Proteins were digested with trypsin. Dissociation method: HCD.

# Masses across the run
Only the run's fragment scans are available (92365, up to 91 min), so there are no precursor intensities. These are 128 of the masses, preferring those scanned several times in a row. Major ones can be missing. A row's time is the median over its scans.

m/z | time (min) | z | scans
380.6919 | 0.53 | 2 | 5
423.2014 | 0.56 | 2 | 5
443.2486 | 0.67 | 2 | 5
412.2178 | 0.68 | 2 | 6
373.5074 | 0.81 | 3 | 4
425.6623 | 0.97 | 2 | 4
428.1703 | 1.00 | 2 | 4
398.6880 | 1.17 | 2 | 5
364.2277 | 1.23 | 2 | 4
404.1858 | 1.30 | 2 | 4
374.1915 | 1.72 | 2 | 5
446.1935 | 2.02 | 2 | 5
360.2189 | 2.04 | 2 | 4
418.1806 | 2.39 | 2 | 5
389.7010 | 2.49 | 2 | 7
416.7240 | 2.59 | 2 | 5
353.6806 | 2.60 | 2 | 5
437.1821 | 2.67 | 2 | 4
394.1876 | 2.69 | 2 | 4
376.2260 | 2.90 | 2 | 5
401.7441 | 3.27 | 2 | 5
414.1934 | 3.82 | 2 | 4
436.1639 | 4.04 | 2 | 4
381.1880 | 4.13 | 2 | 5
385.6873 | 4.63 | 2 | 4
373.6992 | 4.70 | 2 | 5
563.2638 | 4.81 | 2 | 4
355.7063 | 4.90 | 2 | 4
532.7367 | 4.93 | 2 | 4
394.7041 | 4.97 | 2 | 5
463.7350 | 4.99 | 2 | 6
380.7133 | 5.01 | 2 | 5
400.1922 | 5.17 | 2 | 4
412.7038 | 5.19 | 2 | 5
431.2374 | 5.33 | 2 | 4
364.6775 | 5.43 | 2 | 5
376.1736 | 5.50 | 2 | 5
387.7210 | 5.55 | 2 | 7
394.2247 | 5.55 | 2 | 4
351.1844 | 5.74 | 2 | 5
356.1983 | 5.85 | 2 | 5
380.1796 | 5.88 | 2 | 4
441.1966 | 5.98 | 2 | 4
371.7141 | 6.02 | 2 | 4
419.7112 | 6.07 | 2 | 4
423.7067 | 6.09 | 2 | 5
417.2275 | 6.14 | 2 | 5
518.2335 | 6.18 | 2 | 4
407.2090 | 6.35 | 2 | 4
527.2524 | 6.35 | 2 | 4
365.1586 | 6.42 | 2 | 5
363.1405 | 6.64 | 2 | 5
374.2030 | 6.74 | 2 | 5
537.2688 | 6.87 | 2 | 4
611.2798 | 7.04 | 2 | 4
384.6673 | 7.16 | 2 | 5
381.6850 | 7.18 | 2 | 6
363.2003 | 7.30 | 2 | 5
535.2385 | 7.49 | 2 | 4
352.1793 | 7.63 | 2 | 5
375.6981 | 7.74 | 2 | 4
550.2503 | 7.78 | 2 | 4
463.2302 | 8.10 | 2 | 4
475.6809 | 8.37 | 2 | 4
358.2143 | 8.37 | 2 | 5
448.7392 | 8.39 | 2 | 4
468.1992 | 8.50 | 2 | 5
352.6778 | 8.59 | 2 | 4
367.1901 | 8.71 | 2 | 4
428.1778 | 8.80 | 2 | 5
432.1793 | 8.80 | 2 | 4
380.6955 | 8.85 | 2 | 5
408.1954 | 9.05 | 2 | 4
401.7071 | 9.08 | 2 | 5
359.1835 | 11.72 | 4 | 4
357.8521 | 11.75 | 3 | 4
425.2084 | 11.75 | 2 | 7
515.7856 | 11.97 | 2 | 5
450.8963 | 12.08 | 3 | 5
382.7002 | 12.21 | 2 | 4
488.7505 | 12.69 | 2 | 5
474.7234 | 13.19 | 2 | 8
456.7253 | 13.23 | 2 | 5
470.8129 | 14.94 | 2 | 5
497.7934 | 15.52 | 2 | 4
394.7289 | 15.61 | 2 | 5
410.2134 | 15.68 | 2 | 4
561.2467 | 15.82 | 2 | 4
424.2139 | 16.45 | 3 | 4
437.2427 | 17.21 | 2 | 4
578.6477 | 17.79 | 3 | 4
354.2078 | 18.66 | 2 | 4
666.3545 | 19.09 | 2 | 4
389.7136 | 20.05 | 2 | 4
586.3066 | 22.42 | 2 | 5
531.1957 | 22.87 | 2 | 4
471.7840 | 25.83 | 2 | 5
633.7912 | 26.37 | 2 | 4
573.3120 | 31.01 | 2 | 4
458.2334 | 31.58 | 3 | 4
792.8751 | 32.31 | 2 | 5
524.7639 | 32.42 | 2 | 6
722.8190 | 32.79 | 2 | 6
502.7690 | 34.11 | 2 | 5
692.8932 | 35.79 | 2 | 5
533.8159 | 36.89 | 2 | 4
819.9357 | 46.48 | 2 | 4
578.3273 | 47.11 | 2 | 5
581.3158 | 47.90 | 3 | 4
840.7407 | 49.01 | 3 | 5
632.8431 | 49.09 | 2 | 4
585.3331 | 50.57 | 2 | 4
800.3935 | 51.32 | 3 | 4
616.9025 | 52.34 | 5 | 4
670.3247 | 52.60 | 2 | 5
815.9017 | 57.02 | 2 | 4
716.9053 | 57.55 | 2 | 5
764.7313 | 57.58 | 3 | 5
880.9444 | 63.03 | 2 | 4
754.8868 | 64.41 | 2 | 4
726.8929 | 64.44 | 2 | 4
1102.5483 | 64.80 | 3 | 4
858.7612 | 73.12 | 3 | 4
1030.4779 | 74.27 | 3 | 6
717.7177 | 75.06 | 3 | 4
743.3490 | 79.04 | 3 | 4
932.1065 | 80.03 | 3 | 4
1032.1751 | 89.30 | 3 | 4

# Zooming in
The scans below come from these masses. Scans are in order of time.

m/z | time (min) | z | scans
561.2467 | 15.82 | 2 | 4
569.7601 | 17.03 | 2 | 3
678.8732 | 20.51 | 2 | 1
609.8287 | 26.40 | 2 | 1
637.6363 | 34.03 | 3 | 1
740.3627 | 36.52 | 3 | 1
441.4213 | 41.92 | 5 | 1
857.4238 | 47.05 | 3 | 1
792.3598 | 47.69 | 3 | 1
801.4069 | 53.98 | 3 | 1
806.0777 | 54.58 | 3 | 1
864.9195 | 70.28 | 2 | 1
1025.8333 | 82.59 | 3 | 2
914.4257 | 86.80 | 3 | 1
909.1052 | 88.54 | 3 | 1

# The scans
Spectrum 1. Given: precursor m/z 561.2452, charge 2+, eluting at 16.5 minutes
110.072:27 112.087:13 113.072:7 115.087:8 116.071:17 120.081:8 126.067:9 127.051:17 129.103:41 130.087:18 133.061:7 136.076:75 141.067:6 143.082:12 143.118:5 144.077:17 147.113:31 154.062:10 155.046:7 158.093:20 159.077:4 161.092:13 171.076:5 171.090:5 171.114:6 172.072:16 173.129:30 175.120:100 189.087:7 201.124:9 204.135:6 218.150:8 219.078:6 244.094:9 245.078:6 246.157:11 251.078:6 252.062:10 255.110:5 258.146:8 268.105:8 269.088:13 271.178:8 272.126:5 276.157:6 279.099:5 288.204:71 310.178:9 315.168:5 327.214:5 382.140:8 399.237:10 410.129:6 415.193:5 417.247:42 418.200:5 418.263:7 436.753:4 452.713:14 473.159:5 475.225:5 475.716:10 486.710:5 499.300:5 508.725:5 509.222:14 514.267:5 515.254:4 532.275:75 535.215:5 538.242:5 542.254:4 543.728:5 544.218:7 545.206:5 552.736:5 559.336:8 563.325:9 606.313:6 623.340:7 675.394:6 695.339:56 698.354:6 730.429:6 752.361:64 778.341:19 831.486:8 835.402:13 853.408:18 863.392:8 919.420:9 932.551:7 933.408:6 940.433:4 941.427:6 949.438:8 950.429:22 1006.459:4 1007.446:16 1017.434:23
Peptide call: NGN(-nh3)TGYDEIR (prob. 0.90)
Labelled peaks:
- 175.120: y1
- 288.204: y2
- 417.247: y3
- 532.275: y4
- 695.339: y5
- 752.361: y6
- 853.408: y7
- 950.429: y8
- 475.716: y8^2
- 1007.446: y9
- 172.072: b2
- 269.088: b3
- 158.093: y1-NH3
- 271.178: y2-NH3
- 399.237: y3-H2O
- 514.267: y4-H2O
- 835.402: y7-H2O
- 418.200: y7-H2O^2
- 154.062: b2-H2O
- 155.046: b2-NH3
- 251.078: b3-H2O
- 252.062: b3-NH3
- 410.129: b5-NH3
- 144.077: a2
- 552.736: p-NH3^2
- 141.067: internal TG-H2O
- 159.077: internal TG
- 245.078: internal DE
- 279.099: internal YD
- 112.087: immonium R-NH3
- 136.076: immonium Y

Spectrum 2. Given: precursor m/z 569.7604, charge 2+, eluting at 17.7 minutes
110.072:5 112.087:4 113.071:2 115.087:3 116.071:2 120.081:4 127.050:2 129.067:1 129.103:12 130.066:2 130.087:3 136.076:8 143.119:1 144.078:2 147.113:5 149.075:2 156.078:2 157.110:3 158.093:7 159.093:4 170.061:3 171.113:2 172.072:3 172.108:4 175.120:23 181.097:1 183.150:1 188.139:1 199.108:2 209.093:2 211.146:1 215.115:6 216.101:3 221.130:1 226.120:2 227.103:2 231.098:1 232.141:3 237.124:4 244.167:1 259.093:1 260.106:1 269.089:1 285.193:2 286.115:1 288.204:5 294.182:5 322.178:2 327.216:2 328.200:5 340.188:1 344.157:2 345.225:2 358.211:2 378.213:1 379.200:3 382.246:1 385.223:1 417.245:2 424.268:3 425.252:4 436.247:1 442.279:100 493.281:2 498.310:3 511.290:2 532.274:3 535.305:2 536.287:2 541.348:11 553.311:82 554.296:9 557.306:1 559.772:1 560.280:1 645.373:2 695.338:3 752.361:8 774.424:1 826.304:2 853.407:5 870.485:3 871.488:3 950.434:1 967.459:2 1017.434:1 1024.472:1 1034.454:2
Relative to scan 1, the neutral mass is about 17.03 Da heavier. The peaks in common include that scan's b2, y1, y2, y3, y4, y5, y6 and y7. Shifted by that mass: that scan's b3 to 286.115, y8 to 967.459, y9 to 1024.472.
Peptide call: NGNTGYDEIR (prob. 0.99)
Labelled peaks:
- 175.120: y1
- 288.204: y2
- 417.245: y3
- 532.274: y4
- 695.338: y5
- 752.361: y6
- 853.407: y7
- 967.459: y8
- 1024.472: y9
- 172.072: b2
- 286.115: b3
- 157.110: y1-H2O
- 158.093: y1-NH3
- 269.089: b3-NH3
- 144.078: a2
- 112.087: immonium R-NH3
- 136.076: immonium Y

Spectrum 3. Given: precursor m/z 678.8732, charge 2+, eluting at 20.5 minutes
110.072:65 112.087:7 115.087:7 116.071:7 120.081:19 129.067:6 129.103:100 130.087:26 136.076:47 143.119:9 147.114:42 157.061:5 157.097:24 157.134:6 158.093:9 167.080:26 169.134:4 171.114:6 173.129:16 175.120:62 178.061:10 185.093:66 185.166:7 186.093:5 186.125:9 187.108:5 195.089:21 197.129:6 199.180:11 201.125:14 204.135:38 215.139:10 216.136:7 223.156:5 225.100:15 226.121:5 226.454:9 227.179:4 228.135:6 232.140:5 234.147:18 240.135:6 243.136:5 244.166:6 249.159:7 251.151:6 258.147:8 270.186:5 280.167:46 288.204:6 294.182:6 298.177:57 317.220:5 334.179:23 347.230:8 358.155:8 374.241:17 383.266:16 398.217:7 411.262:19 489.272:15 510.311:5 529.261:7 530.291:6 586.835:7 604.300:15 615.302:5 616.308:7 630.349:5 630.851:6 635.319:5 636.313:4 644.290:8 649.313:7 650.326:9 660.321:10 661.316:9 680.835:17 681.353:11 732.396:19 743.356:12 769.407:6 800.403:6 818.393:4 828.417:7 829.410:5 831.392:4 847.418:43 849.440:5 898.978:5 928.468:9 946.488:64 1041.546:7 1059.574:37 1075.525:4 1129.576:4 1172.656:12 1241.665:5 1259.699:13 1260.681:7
Peptide call: PSIIVDKDDGLGK (prob. 0.99)
Labelled peaks:
- 147.114: y1
- 204.135: y2
- 317.220: y3
- 374.241: y4
- 489.272: y5
- 604.300: y6
- 732.396: y7
- 847.418: y8
- 946.488: y9
- 1059.574: y10
- 530.291: y10^2
- 1172.656: y11
- 586.835: y11^2
- 1259.699: y12
- 630.349: y12^2
- 185.093: b2
- 298.177: b3
- 411.262: b4
- 129.103: y1-H2O
- 130.087: y1-NH3
- 186.125: y2-H2O
- 187.108: y2-NH3
- 829.410: y8-H2O
- 167.080: b2-H2O
- 280.167: b3-H2O
- 157.097: a2
- 270.186: a3
- 383.266: a4
- 143.119: internal GL-CO
- 171.114: internal GL
- 173.129: internal SI-CO
- 201.125: internal SI
- 228.135: internal GLG
- 630.851: y12^2 M+1

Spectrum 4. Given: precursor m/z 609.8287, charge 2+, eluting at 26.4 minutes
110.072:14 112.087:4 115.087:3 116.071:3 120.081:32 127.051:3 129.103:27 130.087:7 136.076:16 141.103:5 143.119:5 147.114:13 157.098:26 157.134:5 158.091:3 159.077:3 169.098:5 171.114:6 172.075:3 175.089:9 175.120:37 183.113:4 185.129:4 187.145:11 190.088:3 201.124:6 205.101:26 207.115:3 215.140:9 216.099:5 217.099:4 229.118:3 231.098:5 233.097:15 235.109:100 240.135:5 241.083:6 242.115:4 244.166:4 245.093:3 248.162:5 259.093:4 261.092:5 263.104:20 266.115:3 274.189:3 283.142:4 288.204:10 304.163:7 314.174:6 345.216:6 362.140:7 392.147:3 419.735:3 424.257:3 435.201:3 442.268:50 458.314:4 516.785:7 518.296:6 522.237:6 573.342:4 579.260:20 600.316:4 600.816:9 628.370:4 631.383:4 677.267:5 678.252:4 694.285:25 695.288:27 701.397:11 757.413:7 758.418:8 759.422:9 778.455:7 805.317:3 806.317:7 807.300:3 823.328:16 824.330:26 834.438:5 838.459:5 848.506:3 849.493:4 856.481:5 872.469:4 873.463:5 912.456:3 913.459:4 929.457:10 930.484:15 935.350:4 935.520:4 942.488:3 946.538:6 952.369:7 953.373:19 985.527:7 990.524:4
Peptide call: ASNPAFIAAQTK (prob. 0.90)
Labelled peaks:
- 147.114: y1
- 248.162: y2
- 518.296: y5
- 631.383: y6
- 778.455: y7
- 849.493: y8
- 946.538: y9
- 159.077: b2
- 129.103: y1-H2O
- 130.087: y1-NH3
- 600.816: p-H2O^2
- 120.081: immonium F

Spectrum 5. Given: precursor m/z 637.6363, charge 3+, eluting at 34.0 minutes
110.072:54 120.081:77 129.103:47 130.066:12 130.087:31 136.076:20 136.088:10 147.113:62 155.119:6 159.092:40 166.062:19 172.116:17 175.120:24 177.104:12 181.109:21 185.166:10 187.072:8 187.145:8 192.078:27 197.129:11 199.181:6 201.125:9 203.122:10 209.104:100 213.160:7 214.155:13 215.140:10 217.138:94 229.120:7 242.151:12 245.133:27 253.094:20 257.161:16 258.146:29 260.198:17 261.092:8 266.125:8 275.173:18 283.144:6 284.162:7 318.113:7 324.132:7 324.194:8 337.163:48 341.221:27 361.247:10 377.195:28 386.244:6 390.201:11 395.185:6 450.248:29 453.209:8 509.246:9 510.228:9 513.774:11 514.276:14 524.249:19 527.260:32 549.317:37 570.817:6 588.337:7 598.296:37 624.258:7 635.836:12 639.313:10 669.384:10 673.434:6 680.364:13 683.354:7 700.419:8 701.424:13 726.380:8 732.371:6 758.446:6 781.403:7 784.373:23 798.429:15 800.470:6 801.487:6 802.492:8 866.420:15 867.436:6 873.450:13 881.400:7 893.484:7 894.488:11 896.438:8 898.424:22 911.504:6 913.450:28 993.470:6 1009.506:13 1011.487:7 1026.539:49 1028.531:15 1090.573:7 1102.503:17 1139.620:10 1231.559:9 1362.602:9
Peptide call: AHQLVMEGFNWAHDQK (prob. 0.99)
Labelled peaks:
- 147.113: y1
- 275.173: y2
- 390.201: y3
- 527.260: y4
- 598.296: y5
- 784.373: y6
- 898.424: y7
- 1102.503: y9
- 1231.559: y10
- 1362.602: y11
- 209.104: b2
- 337.163: b3
- 450.248: b4
- 549.317: b5
- 680.364: b6
- 866.420: b8
- 129.103: y1-H2O
- 130.087: y1-NH3
- 257.161: y2-H2O
- 258.146: y2-NH3
- 509.246: y4-H2O
- 510.228: y4-NH3
- 881.400: y7-NH3
- 181.109: a2
- 185.166: internal LV-CO
- 187.072: internal EG
- 213.160: internal LV
- 214.155: internal QL-CO
- 242.151: internal QL
- 253.094: internal HD
- 261.092: internal ME
- 266.125: internal HQ
- 318.113: internal MEG
- 324.132: internal AHD
- 341.221: internal QLV
- 395.185: internal WAH
- 110.072: immonium H
- 120.081: immonium F
- 159.092: immonium W

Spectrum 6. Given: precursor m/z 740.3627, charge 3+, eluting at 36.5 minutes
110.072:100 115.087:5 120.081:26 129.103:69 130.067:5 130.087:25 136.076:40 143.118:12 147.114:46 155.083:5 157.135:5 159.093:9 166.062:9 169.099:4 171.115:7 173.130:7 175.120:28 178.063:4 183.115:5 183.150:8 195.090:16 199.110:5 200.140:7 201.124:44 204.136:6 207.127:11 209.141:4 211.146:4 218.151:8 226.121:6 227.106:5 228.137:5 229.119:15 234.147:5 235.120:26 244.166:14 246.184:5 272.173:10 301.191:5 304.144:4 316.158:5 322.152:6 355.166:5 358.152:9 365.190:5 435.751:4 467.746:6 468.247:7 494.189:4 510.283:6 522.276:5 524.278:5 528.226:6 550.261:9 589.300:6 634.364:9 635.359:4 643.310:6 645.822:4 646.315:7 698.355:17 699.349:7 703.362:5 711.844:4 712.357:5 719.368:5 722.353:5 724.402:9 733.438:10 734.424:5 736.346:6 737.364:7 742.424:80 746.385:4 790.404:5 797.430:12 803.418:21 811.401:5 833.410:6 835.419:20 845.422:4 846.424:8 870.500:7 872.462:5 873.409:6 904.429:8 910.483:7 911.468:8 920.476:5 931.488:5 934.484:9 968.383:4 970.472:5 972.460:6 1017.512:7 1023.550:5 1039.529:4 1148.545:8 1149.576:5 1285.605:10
Peptide call: DISPHPQELMHHVGLYM(ox)AK (prob. 0.99)
Labelled peaks:
- 147.114: y1
- 218.151: y2
- 365.190: y3
- 698.355: y6
- 797.430: y7
- 934.484: y8
- 467.746: y8^2
- 835.419: y14^2
- 229.119: b2
- 316.158: b3
- 550.261: b5
- 904.429: b8
- 1017.512: b9
- 1148.545: b10
- 1285.605: b11
- 643.310: b11^2
- 711.844: b12^2
- 846.424: b15^2
- 129.103: y1-H2O
- 130.087: y1-NH3
- 200.140: y2-H2O
- 301.191: y3-CH4SO
- 803.418: y14-CH4SO^2
- 201.124: a2
- 304.144: internal SPH-H2O
- 322.152: internal SPH
- 355.166: internal PQE
- 468.247: internal PQEL
- 736.346: internal PQELMH
- 110.072: immonium H
- 136.076: immonium Y

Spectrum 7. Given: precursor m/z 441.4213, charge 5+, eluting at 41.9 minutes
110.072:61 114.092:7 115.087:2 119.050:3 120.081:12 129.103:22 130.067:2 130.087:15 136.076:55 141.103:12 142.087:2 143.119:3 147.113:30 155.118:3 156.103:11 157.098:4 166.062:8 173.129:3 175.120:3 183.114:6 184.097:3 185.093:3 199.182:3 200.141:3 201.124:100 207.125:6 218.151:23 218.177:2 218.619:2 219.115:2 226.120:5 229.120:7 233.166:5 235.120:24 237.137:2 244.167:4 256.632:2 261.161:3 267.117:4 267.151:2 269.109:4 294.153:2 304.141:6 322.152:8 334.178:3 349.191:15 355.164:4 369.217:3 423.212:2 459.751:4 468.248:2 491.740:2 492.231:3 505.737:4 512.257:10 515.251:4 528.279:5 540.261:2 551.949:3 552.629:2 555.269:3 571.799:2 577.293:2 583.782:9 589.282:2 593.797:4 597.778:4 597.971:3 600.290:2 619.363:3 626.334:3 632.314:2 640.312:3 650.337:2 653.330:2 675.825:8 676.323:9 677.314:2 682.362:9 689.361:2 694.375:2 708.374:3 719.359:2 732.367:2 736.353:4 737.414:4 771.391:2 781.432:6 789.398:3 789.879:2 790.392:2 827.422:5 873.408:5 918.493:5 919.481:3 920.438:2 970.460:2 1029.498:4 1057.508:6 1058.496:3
Relative to scan 6, this peptide measures about 16.00 Da lighter. Shared peaks include scan 6's b2, y1 and y2. Shifted by that mass, divided by the ion's charge: scan 6's y3 to 349.191, y6 to 682.362, y7 to 781.432, y8 to 918.493, y8^2 to 459.751.
Peptide call: DISPHPQELMHHVGLYMAK (prob. 0.99)
Labelled peaks:
- 147.113: y1
- 218.151: y2
- 349.191: y3
- 512.257: y4
- 256.632: y4^2
- 682.362: y6
- 781.432: y7
- 918.493: y8
- 459.751: y8^2
- 528.279: y9^2
- 593.797: y10^2
- 650.337: y11^2
- 827.422: y14^2
- 551.949: y14^3
- 229.120: b2
- 789.879: b14^2
- 129.103: y1-H2O
- 130.087: y1-NH3
- 200.141: y2-H2O
- 201.124: a2
- 157.098: internal VG
- 185.093: internal SP
- 207.125: internal PH-CO
- 226.120: internal PQ
- 235.120: internal PH
- 237.137: internal HV
- 269.109: internal MH
- 304.141: internal SPH-H2O
- 322.152: internal SPH
- 334.178: internal GLY
- 355.164: internal PQE
- 468.248: internal PQEL
- 736.353: internal PQELMH
- 110.072: immonium H
- 136.076: immonium Y

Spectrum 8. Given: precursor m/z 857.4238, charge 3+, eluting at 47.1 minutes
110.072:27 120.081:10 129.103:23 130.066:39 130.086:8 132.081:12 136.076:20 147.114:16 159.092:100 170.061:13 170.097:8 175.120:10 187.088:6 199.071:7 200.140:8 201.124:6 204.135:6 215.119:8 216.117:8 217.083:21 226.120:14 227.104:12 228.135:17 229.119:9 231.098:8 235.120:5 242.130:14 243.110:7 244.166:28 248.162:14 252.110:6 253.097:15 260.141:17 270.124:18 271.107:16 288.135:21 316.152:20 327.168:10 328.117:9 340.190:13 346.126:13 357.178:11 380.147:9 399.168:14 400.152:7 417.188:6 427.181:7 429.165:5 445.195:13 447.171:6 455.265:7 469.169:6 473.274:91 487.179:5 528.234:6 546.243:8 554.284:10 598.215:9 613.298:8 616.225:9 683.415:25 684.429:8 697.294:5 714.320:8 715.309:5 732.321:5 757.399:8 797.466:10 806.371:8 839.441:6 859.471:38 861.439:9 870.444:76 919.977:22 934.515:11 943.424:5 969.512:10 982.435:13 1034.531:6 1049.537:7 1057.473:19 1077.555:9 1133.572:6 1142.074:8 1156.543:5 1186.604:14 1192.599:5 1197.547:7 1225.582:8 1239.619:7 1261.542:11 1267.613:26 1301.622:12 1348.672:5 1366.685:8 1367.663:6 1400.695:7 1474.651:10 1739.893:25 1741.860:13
Peptide call: WTESEVVPELVDHDHNPLPQTK (prob. 0.99)
Labelled peaks:
- 147.114: y1
- 248.162: y2
- 473.274: y4
- 683.415: y6
- 797.466: y7
- 934.515: y8
- 1049.537: y9
- 1186.604: y10
- 1301.622: y11
- 1400.695: y12
- 757.399: y13^2
- 1739.893: y15
- 870.444: y15^2
- 919.977: y16^2
- 969.512: y17^2
- 1077.555: y19^2
- 1142.074: y20^2
- 1192.599: y21^2
- 288.135: b2
- 732.321: b6
- 1057.473: b9
- 129.103: y1-H2O
- 130.086: y1-NH3
- 455.265: y4-H2O
- 228.135: y4-H2O^2
- 861.439: y15-H2O^2
- 1133.572: y20-NH3^2
- 270.124: b2-H2O
- 399.168: b3-H2O
- 714.320: b6-H2O
- 260.141: a2
- 199.071: internal ES-H2O
- 201.124: internal EV-CO
- 217.083: internal ES
- 226.120: internal PQ
- 227.104: internal PE
- 229.119: internal EV
- 231.098: internal TE
- 252.110: internal HN
- 316.152: internal SEV
- 327.168: internal PQT
- 328.117: internal ESE-H2O
- 340.190: internal PEL
- 346.126: internal ESE
- 445.195: internal ESEV
- 447.171: internal TESE
- 554.284: internal PELVD
- 110.072: immonium H
- 159.092: immonium W

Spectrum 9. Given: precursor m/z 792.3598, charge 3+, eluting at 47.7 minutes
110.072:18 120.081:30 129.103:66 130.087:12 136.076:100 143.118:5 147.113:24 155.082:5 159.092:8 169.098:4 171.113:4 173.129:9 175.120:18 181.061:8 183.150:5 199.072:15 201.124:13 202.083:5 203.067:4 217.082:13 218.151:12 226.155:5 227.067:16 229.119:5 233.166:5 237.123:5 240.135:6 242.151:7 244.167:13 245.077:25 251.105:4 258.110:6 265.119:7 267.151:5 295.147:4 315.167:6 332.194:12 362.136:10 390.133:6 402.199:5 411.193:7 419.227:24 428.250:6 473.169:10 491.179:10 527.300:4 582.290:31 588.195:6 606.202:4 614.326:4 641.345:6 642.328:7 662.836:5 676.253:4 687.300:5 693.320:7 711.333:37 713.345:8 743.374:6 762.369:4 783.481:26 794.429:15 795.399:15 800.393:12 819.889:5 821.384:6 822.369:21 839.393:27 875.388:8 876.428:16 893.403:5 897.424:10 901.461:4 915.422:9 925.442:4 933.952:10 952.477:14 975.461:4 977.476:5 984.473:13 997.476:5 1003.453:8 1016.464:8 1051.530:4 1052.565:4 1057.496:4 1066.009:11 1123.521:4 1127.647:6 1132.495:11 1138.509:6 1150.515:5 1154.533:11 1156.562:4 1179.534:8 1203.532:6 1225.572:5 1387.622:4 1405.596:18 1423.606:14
Peptide call: EDYSELRQEASDLQEYSNAK (prob. 0.99)
Labelled peaks:
- 147.113: y1
- 218.151: y2
- 332.194: y3
- 419.227: y4
- 582.290: y5
- 711.333: y6
- 839.393: y7
- 952.477: y8
- 1154.533: y10
- 1225.572: y11
- 819.889: y14^2
- 876.428: y15^2
- 984.473: y17^2
- 1066.009: y18^2
- 1123.521: y19^2
- 245.077: b2
- 893.403: b7
- 1150.515: b9
- 1423.606: b12
- 129.103: y1-H2O
- 130.087: y1-NH3
- 201.124: y2-NH3
- 315.167: y3-NH3
- 402.199: y4-NH3
- 693.320: y6-H2O
- 821.384: y7-H2O
- 822.369: y7-NH3
- 411.193: y7-H2O^2
- 975.461: y17-H2O^2
- 1057.496: y18-NH3^2
- 227.067: b2-H2O
- 390.133: b3-H2O
- 606.202: b5-H2O
- 875.388: b7-H2O
- 1003.453: b8-H2O
- 1132.495: b9-H2O
- 1203.532: b10-H2O
- 1405.596: b12-H2O
- 217.082: a2
- 202.083: internal SN
- 203.067: internal SD
- 229.119: internal DL
- 242.151: internal LQ
- 251.105: internal YS
- 258.110: internal QE
- 136.076: immonium Y

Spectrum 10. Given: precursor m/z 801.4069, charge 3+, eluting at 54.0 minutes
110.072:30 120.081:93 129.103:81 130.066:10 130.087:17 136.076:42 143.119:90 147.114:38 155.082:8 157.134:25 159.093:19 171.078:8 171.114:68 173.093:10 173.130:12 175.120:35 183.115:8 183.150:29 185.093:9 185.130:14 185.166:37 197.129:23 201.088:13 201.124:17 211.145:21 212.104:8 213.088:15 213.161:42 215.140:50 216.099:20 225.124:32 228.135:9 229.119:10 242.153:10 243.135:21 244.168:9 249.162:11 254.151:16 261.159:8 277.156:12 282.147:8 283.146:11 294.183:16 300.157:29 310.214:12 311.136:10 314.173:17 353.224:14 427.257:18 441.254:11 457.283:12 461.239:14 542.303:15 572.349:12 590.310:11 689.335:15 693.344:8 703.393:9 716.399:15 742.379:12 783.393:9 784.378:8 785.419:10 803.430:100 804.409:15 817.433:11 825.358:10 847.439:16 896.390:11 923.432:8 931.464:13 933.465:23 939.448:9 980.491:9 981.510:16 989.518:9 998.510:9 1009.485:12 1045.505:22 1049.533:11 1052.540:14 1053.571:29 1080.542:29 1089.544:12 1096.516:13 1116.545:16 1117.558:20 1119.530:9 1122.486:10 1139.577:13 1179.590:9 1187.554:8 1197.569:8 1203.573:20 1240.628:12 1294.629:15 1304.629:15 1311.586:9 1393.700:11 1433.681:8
Peptide call: ELAEQIAKDPAFNQMAEQLQK (prob. 0.90)
Labelled peaks:
- 147.114: y1
- 716.399: y6
- 847.439: y7
- 1089.544: y9
- 1080.542: y19^2
- 243.135: b2
- 314.173: b3
- 998.510: b9
- 129.103: y1-H2O
- 130.087: y1-NH3
- 225.124: b2-H2O
- 215.140: a2
- 120.081: immonium F
Apparently also in the isolation window: AVETSANELM(ox)TFFK (2+), giving b2 171.114, y2 294.183, b3 300.157, y3 441.254, y4 542.303, y5 689.335, y7 931.464, y8 1045.505, y9 1116.545, y10 1203.573, y11 1304.629

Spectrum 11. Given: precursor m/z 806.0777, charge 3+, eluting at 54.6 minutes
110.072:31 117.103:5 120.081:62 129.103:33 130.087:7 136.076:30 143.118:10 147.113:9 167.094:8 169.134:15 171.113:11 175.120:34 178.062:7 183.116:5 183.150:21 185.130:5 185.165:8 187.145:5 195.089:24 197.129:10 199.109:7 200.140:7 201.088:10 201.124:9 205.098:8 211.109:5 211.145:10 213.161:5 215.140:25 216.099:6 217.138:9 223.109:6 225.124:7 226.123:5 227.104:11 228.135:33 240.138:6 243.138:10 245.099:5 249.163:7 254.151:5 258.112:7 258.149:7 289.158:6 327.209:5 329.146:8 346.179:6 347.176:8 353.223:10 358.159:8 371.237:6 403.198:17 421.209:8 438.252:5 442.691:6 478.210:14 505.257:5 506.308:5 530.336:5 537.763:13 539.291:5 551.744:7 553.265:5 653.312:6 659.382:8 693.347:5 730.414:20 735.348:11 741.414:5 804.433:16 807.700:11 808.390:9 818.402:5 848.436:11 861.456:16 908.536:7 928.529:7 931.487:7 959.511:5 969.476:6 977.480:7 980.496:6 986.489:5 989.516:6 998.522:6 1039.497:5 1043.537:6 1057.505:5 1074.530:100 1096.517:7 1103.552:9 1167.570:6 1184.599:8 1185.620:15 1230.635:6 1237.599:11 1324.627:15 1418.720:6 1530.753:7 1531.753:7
Peptide call: ELAEQIAKDPAFNQMAE(me)QLQK (prob. 0.25)
Labelled peaks:
- 147.113: y1
- 659.382: y5
- 730.414: y6
- 861.456: y7
- 989.516: y8
- 1103.552: y9
- 1418.720: y12
- 243.138: b2
- 998.522: b9
- 129.103: y1-H2O
- 130.087: y1-NH3
- 258.149: y2-NH3
- 225.124: b2-H2O
- 553.265: b5-H2O
- 539.291: b10-H2O^2
- 215.140: a2
- 329.146: internal AEQ
- 120.081: immonium F

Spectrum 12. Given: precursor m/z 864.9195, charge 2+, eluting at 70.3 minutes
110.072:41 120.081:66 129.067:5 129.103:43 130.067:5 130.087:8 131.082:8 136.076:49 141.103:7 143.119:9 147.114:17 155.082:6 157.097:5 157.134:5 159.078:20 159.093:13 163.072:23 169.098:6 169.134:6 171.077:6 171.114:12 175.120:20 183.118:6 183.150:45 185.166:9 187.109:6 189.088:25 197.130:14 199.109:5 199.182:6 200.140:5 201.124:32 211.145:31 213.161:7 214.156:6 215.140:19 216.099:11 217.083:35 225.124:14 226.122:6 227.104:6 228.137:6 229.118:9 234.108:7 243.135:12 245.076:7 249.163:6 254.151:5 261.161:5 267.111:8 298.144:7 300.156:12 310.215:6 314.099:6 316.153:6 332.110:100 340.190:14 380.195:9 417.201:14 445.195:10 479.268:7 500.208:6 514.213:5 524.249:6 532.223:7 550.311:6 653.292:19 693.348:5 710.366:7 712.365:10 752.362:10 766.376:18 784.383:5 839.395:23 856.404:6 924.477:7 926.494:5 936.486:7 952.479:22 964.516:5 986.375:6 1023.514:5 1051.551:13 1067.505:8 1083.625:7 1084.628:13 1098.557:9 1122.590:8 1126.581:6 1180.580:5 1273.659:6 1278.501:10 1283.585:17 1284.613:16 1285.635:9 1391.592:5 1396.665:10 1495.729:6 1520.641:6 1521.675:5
Peptide call: SEDISVSDAIHEVIASG (prob. 0.55); else SEDISVSDAIHEIVASG (prob. 0.30)
More than one sequence is compatible with the scan.
Labelled peaks, taking the likeliest candidate:
- 163.072: y2
- 234.108: y3
- 712.365: y7
- 1098.557: y11
- 217.083: b2
- 332.110: b3
- 445.195: b4
- 532.223: b5
- 1283.585: b12
- 1495.729: b14
- 216.099: y3-H2O
- 314.099: b3-H2O
- 514.213: b5-H2O
- 189.088: a2
- 417.201: a4
- 856.404: p-NH3^2
- 298.144: internal DIS-H2O
- 300.156: internal DAI
- 316.153: internal DIS
- 380.195: internal IHE
- 110.072: immonium H

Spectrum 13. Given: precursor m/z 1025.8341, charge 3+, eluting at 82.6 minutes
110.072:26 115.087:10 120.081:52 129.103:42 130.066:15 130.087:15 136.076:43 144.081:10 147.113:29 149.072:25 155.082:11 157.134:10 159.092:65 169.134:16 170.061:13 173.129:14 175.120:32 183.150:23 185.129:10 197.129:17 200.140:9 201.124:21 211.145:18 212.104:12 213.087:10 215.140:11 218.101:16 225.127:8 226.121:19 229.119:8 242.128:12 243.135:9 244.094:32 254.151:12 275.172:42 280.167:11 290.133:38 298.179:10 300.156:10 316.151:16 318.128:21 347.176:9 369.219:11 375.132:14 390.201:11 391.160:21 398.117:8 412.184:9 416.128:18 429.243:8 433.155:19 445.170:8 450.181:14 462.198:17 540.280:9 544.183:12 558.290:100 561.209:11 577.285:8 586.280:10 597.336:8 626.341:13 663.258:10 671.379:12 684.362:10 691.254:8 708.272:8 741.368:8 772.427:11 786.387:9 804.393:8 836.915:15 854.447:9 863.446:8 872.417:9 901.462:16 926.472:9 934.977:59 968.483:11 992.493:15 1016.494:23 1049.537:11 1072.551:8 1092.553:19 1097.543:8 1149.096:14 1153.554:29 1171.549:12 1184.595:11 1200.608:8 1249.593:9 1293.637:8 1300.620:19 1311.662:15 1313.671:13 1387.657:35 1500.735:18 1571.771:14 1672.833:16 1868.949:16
Peptide call: WMDQFALSLDPVTALSFHDETLPADGAK (prob. 0.99)
Labelled peaks:
- 147.113: y1
- 275.172: y3
- 390.201: y4
- 558.290: y6
- 671.379: y7
- 772.427: y8
- 901.462: y9
- 1016.494: y10
- 1153.554: y11
- 577.285: y11^2
- 1300.620: y12
- 1387.657: y13
- 1500.735: y14
- 1571.771: y15
- 786.387: y15^2
- 1672.833: y16
- 836.915: y16^2
- 1868.949: y18
- 934.977: y18^2
- 992.493: y19^2
- 1092.553: y21^2
- 1149.096: y22^2
- 1184.595: y23^2
- 318.128: b2
- 433.155: b3
- 561.209: b4
- 129.103: y1-H2O
- 130.087: y1-NH3
- 200.140: y2-H2O
- 201.124: y2-NH3
- 540.280: y6-H2O
- 926.472: y18-NH3^2
- 1313.671: y25-NH3^2
- 544.183: b4-NH3
- 691.254: b5-NH3
- 290.133: a2
- 157.134: internal AL-CO
- 169.134: internal PV-CO
- 183.150: internal LP-CO
- 185.129: internal AL
- 197.129: internal PV
- 211.145: internal LP
- 213.087: internal DP
- 215.140: internal TL
- 229.119: internal LD
- 244.094: internal DQ
- 280.167: internal PVT-H2O
- 298.179: internal PVT
- 316.151: internal SLD
- 347.176: internal QFA
- 375.132: internal MDQ
- 391.160: internal DQF
- 412.184: internal PADGA
- 462.198: internal DQFA
- 110.072: immonium H
- 120.081: immonium F
- 159.092: immonium W
Apparently also in the isolation window: NPAYPDTLYVDPLIGPDTVSTM(ox)PDQALQAFIDHGSVAR (4+), giving y1 175.120, b2 212.104, y6 626.341, y7 741.368, y8 854.447, b8 872.417, y10 1072.551

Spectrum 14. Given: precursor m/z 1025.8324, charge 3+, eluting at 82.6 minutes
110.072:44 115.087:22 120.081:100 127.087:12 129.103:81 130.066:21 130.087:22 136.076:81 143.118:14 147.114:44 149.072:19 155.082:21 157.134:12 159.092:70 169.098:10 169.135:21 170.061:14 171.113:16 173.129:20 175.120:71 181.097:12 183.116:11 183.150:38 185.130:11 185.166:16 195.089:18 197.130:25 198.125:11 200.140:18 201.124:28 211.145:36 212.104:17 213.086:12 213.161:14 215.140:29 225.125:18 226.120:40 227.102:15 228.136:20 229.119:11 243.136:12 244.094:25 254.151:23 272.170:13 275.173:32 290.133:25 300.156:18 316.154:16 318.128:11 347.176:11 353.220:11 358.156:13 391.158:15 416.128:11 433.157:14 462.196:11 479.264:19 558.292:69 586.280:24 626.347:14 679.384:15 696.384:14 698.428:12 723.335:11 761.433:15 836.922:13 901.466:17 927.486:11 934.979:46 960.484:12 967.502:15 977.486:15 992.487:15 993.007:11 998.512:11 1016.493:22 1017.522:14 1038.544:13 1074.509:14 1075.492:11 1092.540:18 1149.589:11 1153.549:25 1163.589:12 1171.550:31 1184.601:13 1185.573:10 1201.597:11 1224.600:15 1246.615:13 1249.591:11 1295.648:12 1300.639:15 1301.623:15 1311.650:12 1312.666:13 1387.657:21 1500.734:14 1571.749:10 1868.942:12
The same precursor as scan 13 and at about the same time. The peaks in common include that scan's y12, y13, y14, y16^2, y18, y18^2, y19^2 and y23^2.
Peptide call: WMDQFALSLDPVTALSFHDETLPADGAK (prob. 0.99)
Labelled peaks:
- 147.114: y1
- 275.173: y3
- 558.292: y6
- 901.466: y9
- 1016.493: y10
- 1153.549: y11
- 1300.639: y12
- 1387.657: y13
- 1500.734: y14
- 836.922: y16^2
- 1868.942: y18
- 934.979: y18^2
- 992.487: y19^2
- 1184.601: y23^2
- 318.128: b2
- 433.157: b3
- 1092.540: b9
- 129.103: y1-H2O
- 130.087: y1-NH3
- 200.140: y2-H2O
- 201.124: y2-NH3
- 1074.509: b9-H2O
- 1075.492: b9-NH3
- 290.133: a2
- 244.094: internal ADG
- 316.154: internal SLD
- 347.176: internal QFA
- 110.072: immonium H
- 120.081: immonium F
- 159.092: immonium W

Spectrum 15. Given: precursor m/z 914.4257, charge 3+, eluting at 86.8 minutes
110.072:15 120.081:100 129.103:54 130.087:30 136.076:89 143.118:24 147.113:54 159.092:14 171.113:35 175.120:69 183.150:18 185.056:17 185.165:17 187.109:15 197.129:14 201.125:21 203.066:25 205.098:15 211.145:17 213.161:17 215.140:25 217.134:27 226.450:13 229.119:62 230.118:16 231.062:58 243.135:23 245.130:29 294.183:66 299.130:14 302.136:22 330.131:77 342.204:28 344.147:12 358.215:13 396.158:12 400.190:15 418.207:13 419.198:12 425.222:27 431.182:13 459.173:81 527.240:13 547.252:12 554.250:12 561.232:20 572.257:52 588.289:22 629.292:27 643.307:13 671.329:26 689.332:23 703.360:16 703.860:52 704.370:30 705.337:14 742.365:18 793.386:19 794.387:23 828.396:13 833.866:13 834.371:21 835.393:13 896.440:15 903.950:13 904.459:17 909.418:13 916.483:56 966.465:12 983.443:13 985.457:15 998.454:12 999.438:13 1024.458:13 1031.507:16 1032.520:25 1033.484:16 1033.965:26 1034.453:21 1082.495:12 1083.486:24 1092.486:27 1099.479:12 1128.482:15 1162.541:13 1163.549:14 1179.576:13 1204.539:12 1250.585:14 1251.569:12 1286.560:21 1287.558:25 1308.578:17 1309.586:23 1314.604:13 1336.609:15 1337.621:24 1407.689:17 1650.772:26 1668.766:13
Peptide call: DDVELVAVNDPFISVEYM(ox)TYMFK (prob. 0.99)
Labelled peaks:
- 147.113: y1
- 294.183: y2
- 425.222: y3
- 588.289: y4
- 689.332: y5
- 999.438: y7
- 1128.482: y8
- 231.062: b2
- 330.131: b3
- 459.173: b4
- 572.257: b5
- 671.329: b6
- 742.365: b7
- 129.103: y1-H2O
- 130.087: y1-NH3
- 1163.549: y9-CH4SO
- 1250.585: y10-CH4SO
- 705.337: y11-H2O^2
- 554.250: b5-H2O
- 203.066: a2
- 302.136: a3
- 431.182: a4
- 342.204: internal VEL
- 344.147: internal DVE
- 358.215: internal PFI
- 396.158: internal TYM
- 120.081: immonium F
- 136.076: immonium Y

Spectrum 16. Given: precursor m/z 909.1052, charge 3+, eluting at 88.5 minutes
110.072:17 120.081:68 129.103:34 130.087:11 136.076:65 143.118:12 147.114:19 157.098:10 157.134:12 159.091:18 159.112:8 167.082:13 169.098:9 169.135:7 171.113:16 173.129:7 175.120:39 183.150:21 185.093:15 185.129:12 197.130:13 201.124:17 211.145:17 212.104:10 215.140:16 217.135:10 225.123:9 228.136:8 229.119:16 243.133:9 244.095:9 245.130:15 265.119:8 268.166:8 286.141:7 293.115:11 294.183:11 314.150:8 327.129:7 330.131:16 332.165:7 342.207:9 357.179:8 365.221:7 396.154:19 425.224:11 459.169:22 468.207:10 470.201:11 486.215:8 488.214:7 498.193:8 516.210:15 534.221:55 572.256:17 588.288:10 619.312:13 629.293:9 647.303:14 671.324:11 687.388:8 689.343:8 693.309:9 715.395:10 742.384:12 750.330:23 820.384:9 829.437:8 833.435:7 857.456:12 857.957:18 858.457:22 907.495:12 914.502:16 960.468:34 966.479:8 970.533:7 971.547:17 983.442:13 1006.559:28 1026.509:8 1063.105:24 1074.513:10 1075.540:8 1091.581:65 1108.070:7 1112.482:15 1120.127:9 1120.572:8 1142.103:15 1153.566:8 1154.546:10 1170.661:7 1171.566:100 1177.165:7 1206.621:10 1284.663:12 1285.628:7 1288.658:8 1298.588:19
Against scan 15, this peptide measures about 15.96 Da lighter. Shared peaks include that scan's b4, b5, b6, y1, y2, y3, y4 and y5.
Peptide call: DDVELVAVNDPFISVEYMTYMFK (prob. 0.90)
Labelled peaks:
- 147.114: y1
- 294.183: y2
- 425.224: y3
- 588.288: y4
- 689.343: y5
- 820.384: y6
- 983.442: y7
- 1112.482: y8
- 1298.588: y10
- 330.131: b3
- 459.169: b4
- 572.256: b5
- 671.324: b6
- 129.103: y1-H2O
- 130.087: y1-NH3
- 327.129: internal NDP
- 342.207: internal VEL
- 120.081: immonium F
- 136.076: immonium Y

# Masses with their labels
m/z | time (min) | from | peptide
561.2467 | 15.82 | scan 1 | NGN(-nh3)TGYDEIR
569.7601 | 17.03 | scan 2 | NGNTGYDEIR
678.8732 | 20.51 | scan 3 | PSIIVDKDDGLGK
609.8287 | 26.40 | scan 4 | ASNPAFIAAQTK
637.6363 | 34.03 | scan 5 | AHQLVMEGFNWAHDQK
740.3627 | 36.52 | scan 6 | DISPHPQELMHHVGLYM(ox)AK
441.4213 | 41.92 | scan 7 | DISPHPQELMHHVGLYMAK
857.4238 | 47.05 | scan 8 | WTESEVVPELVDHDHNPLPQTK
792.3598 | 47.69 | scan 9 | EDYSELRQEASDLQEYSNAK
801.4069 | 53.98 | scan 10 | ELAEQIAKDPAFNQMAEQLQK
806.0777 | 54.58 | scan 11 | ELAEQIAKDPAFNQMAE(me)QLQK (only a guess)
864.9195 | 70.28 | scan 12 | SEDISVSDAIHEVIASG (uncertain)
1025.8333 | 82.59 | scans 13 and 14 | WMDQFALSLDPVTALSFHDETLPADGAK
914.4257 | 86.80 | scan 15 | DDVELVAVNDPFISVEYM(ox)TYMFK
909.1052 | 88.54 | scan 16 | DDVELVAVNDPFISVEYMTYMFK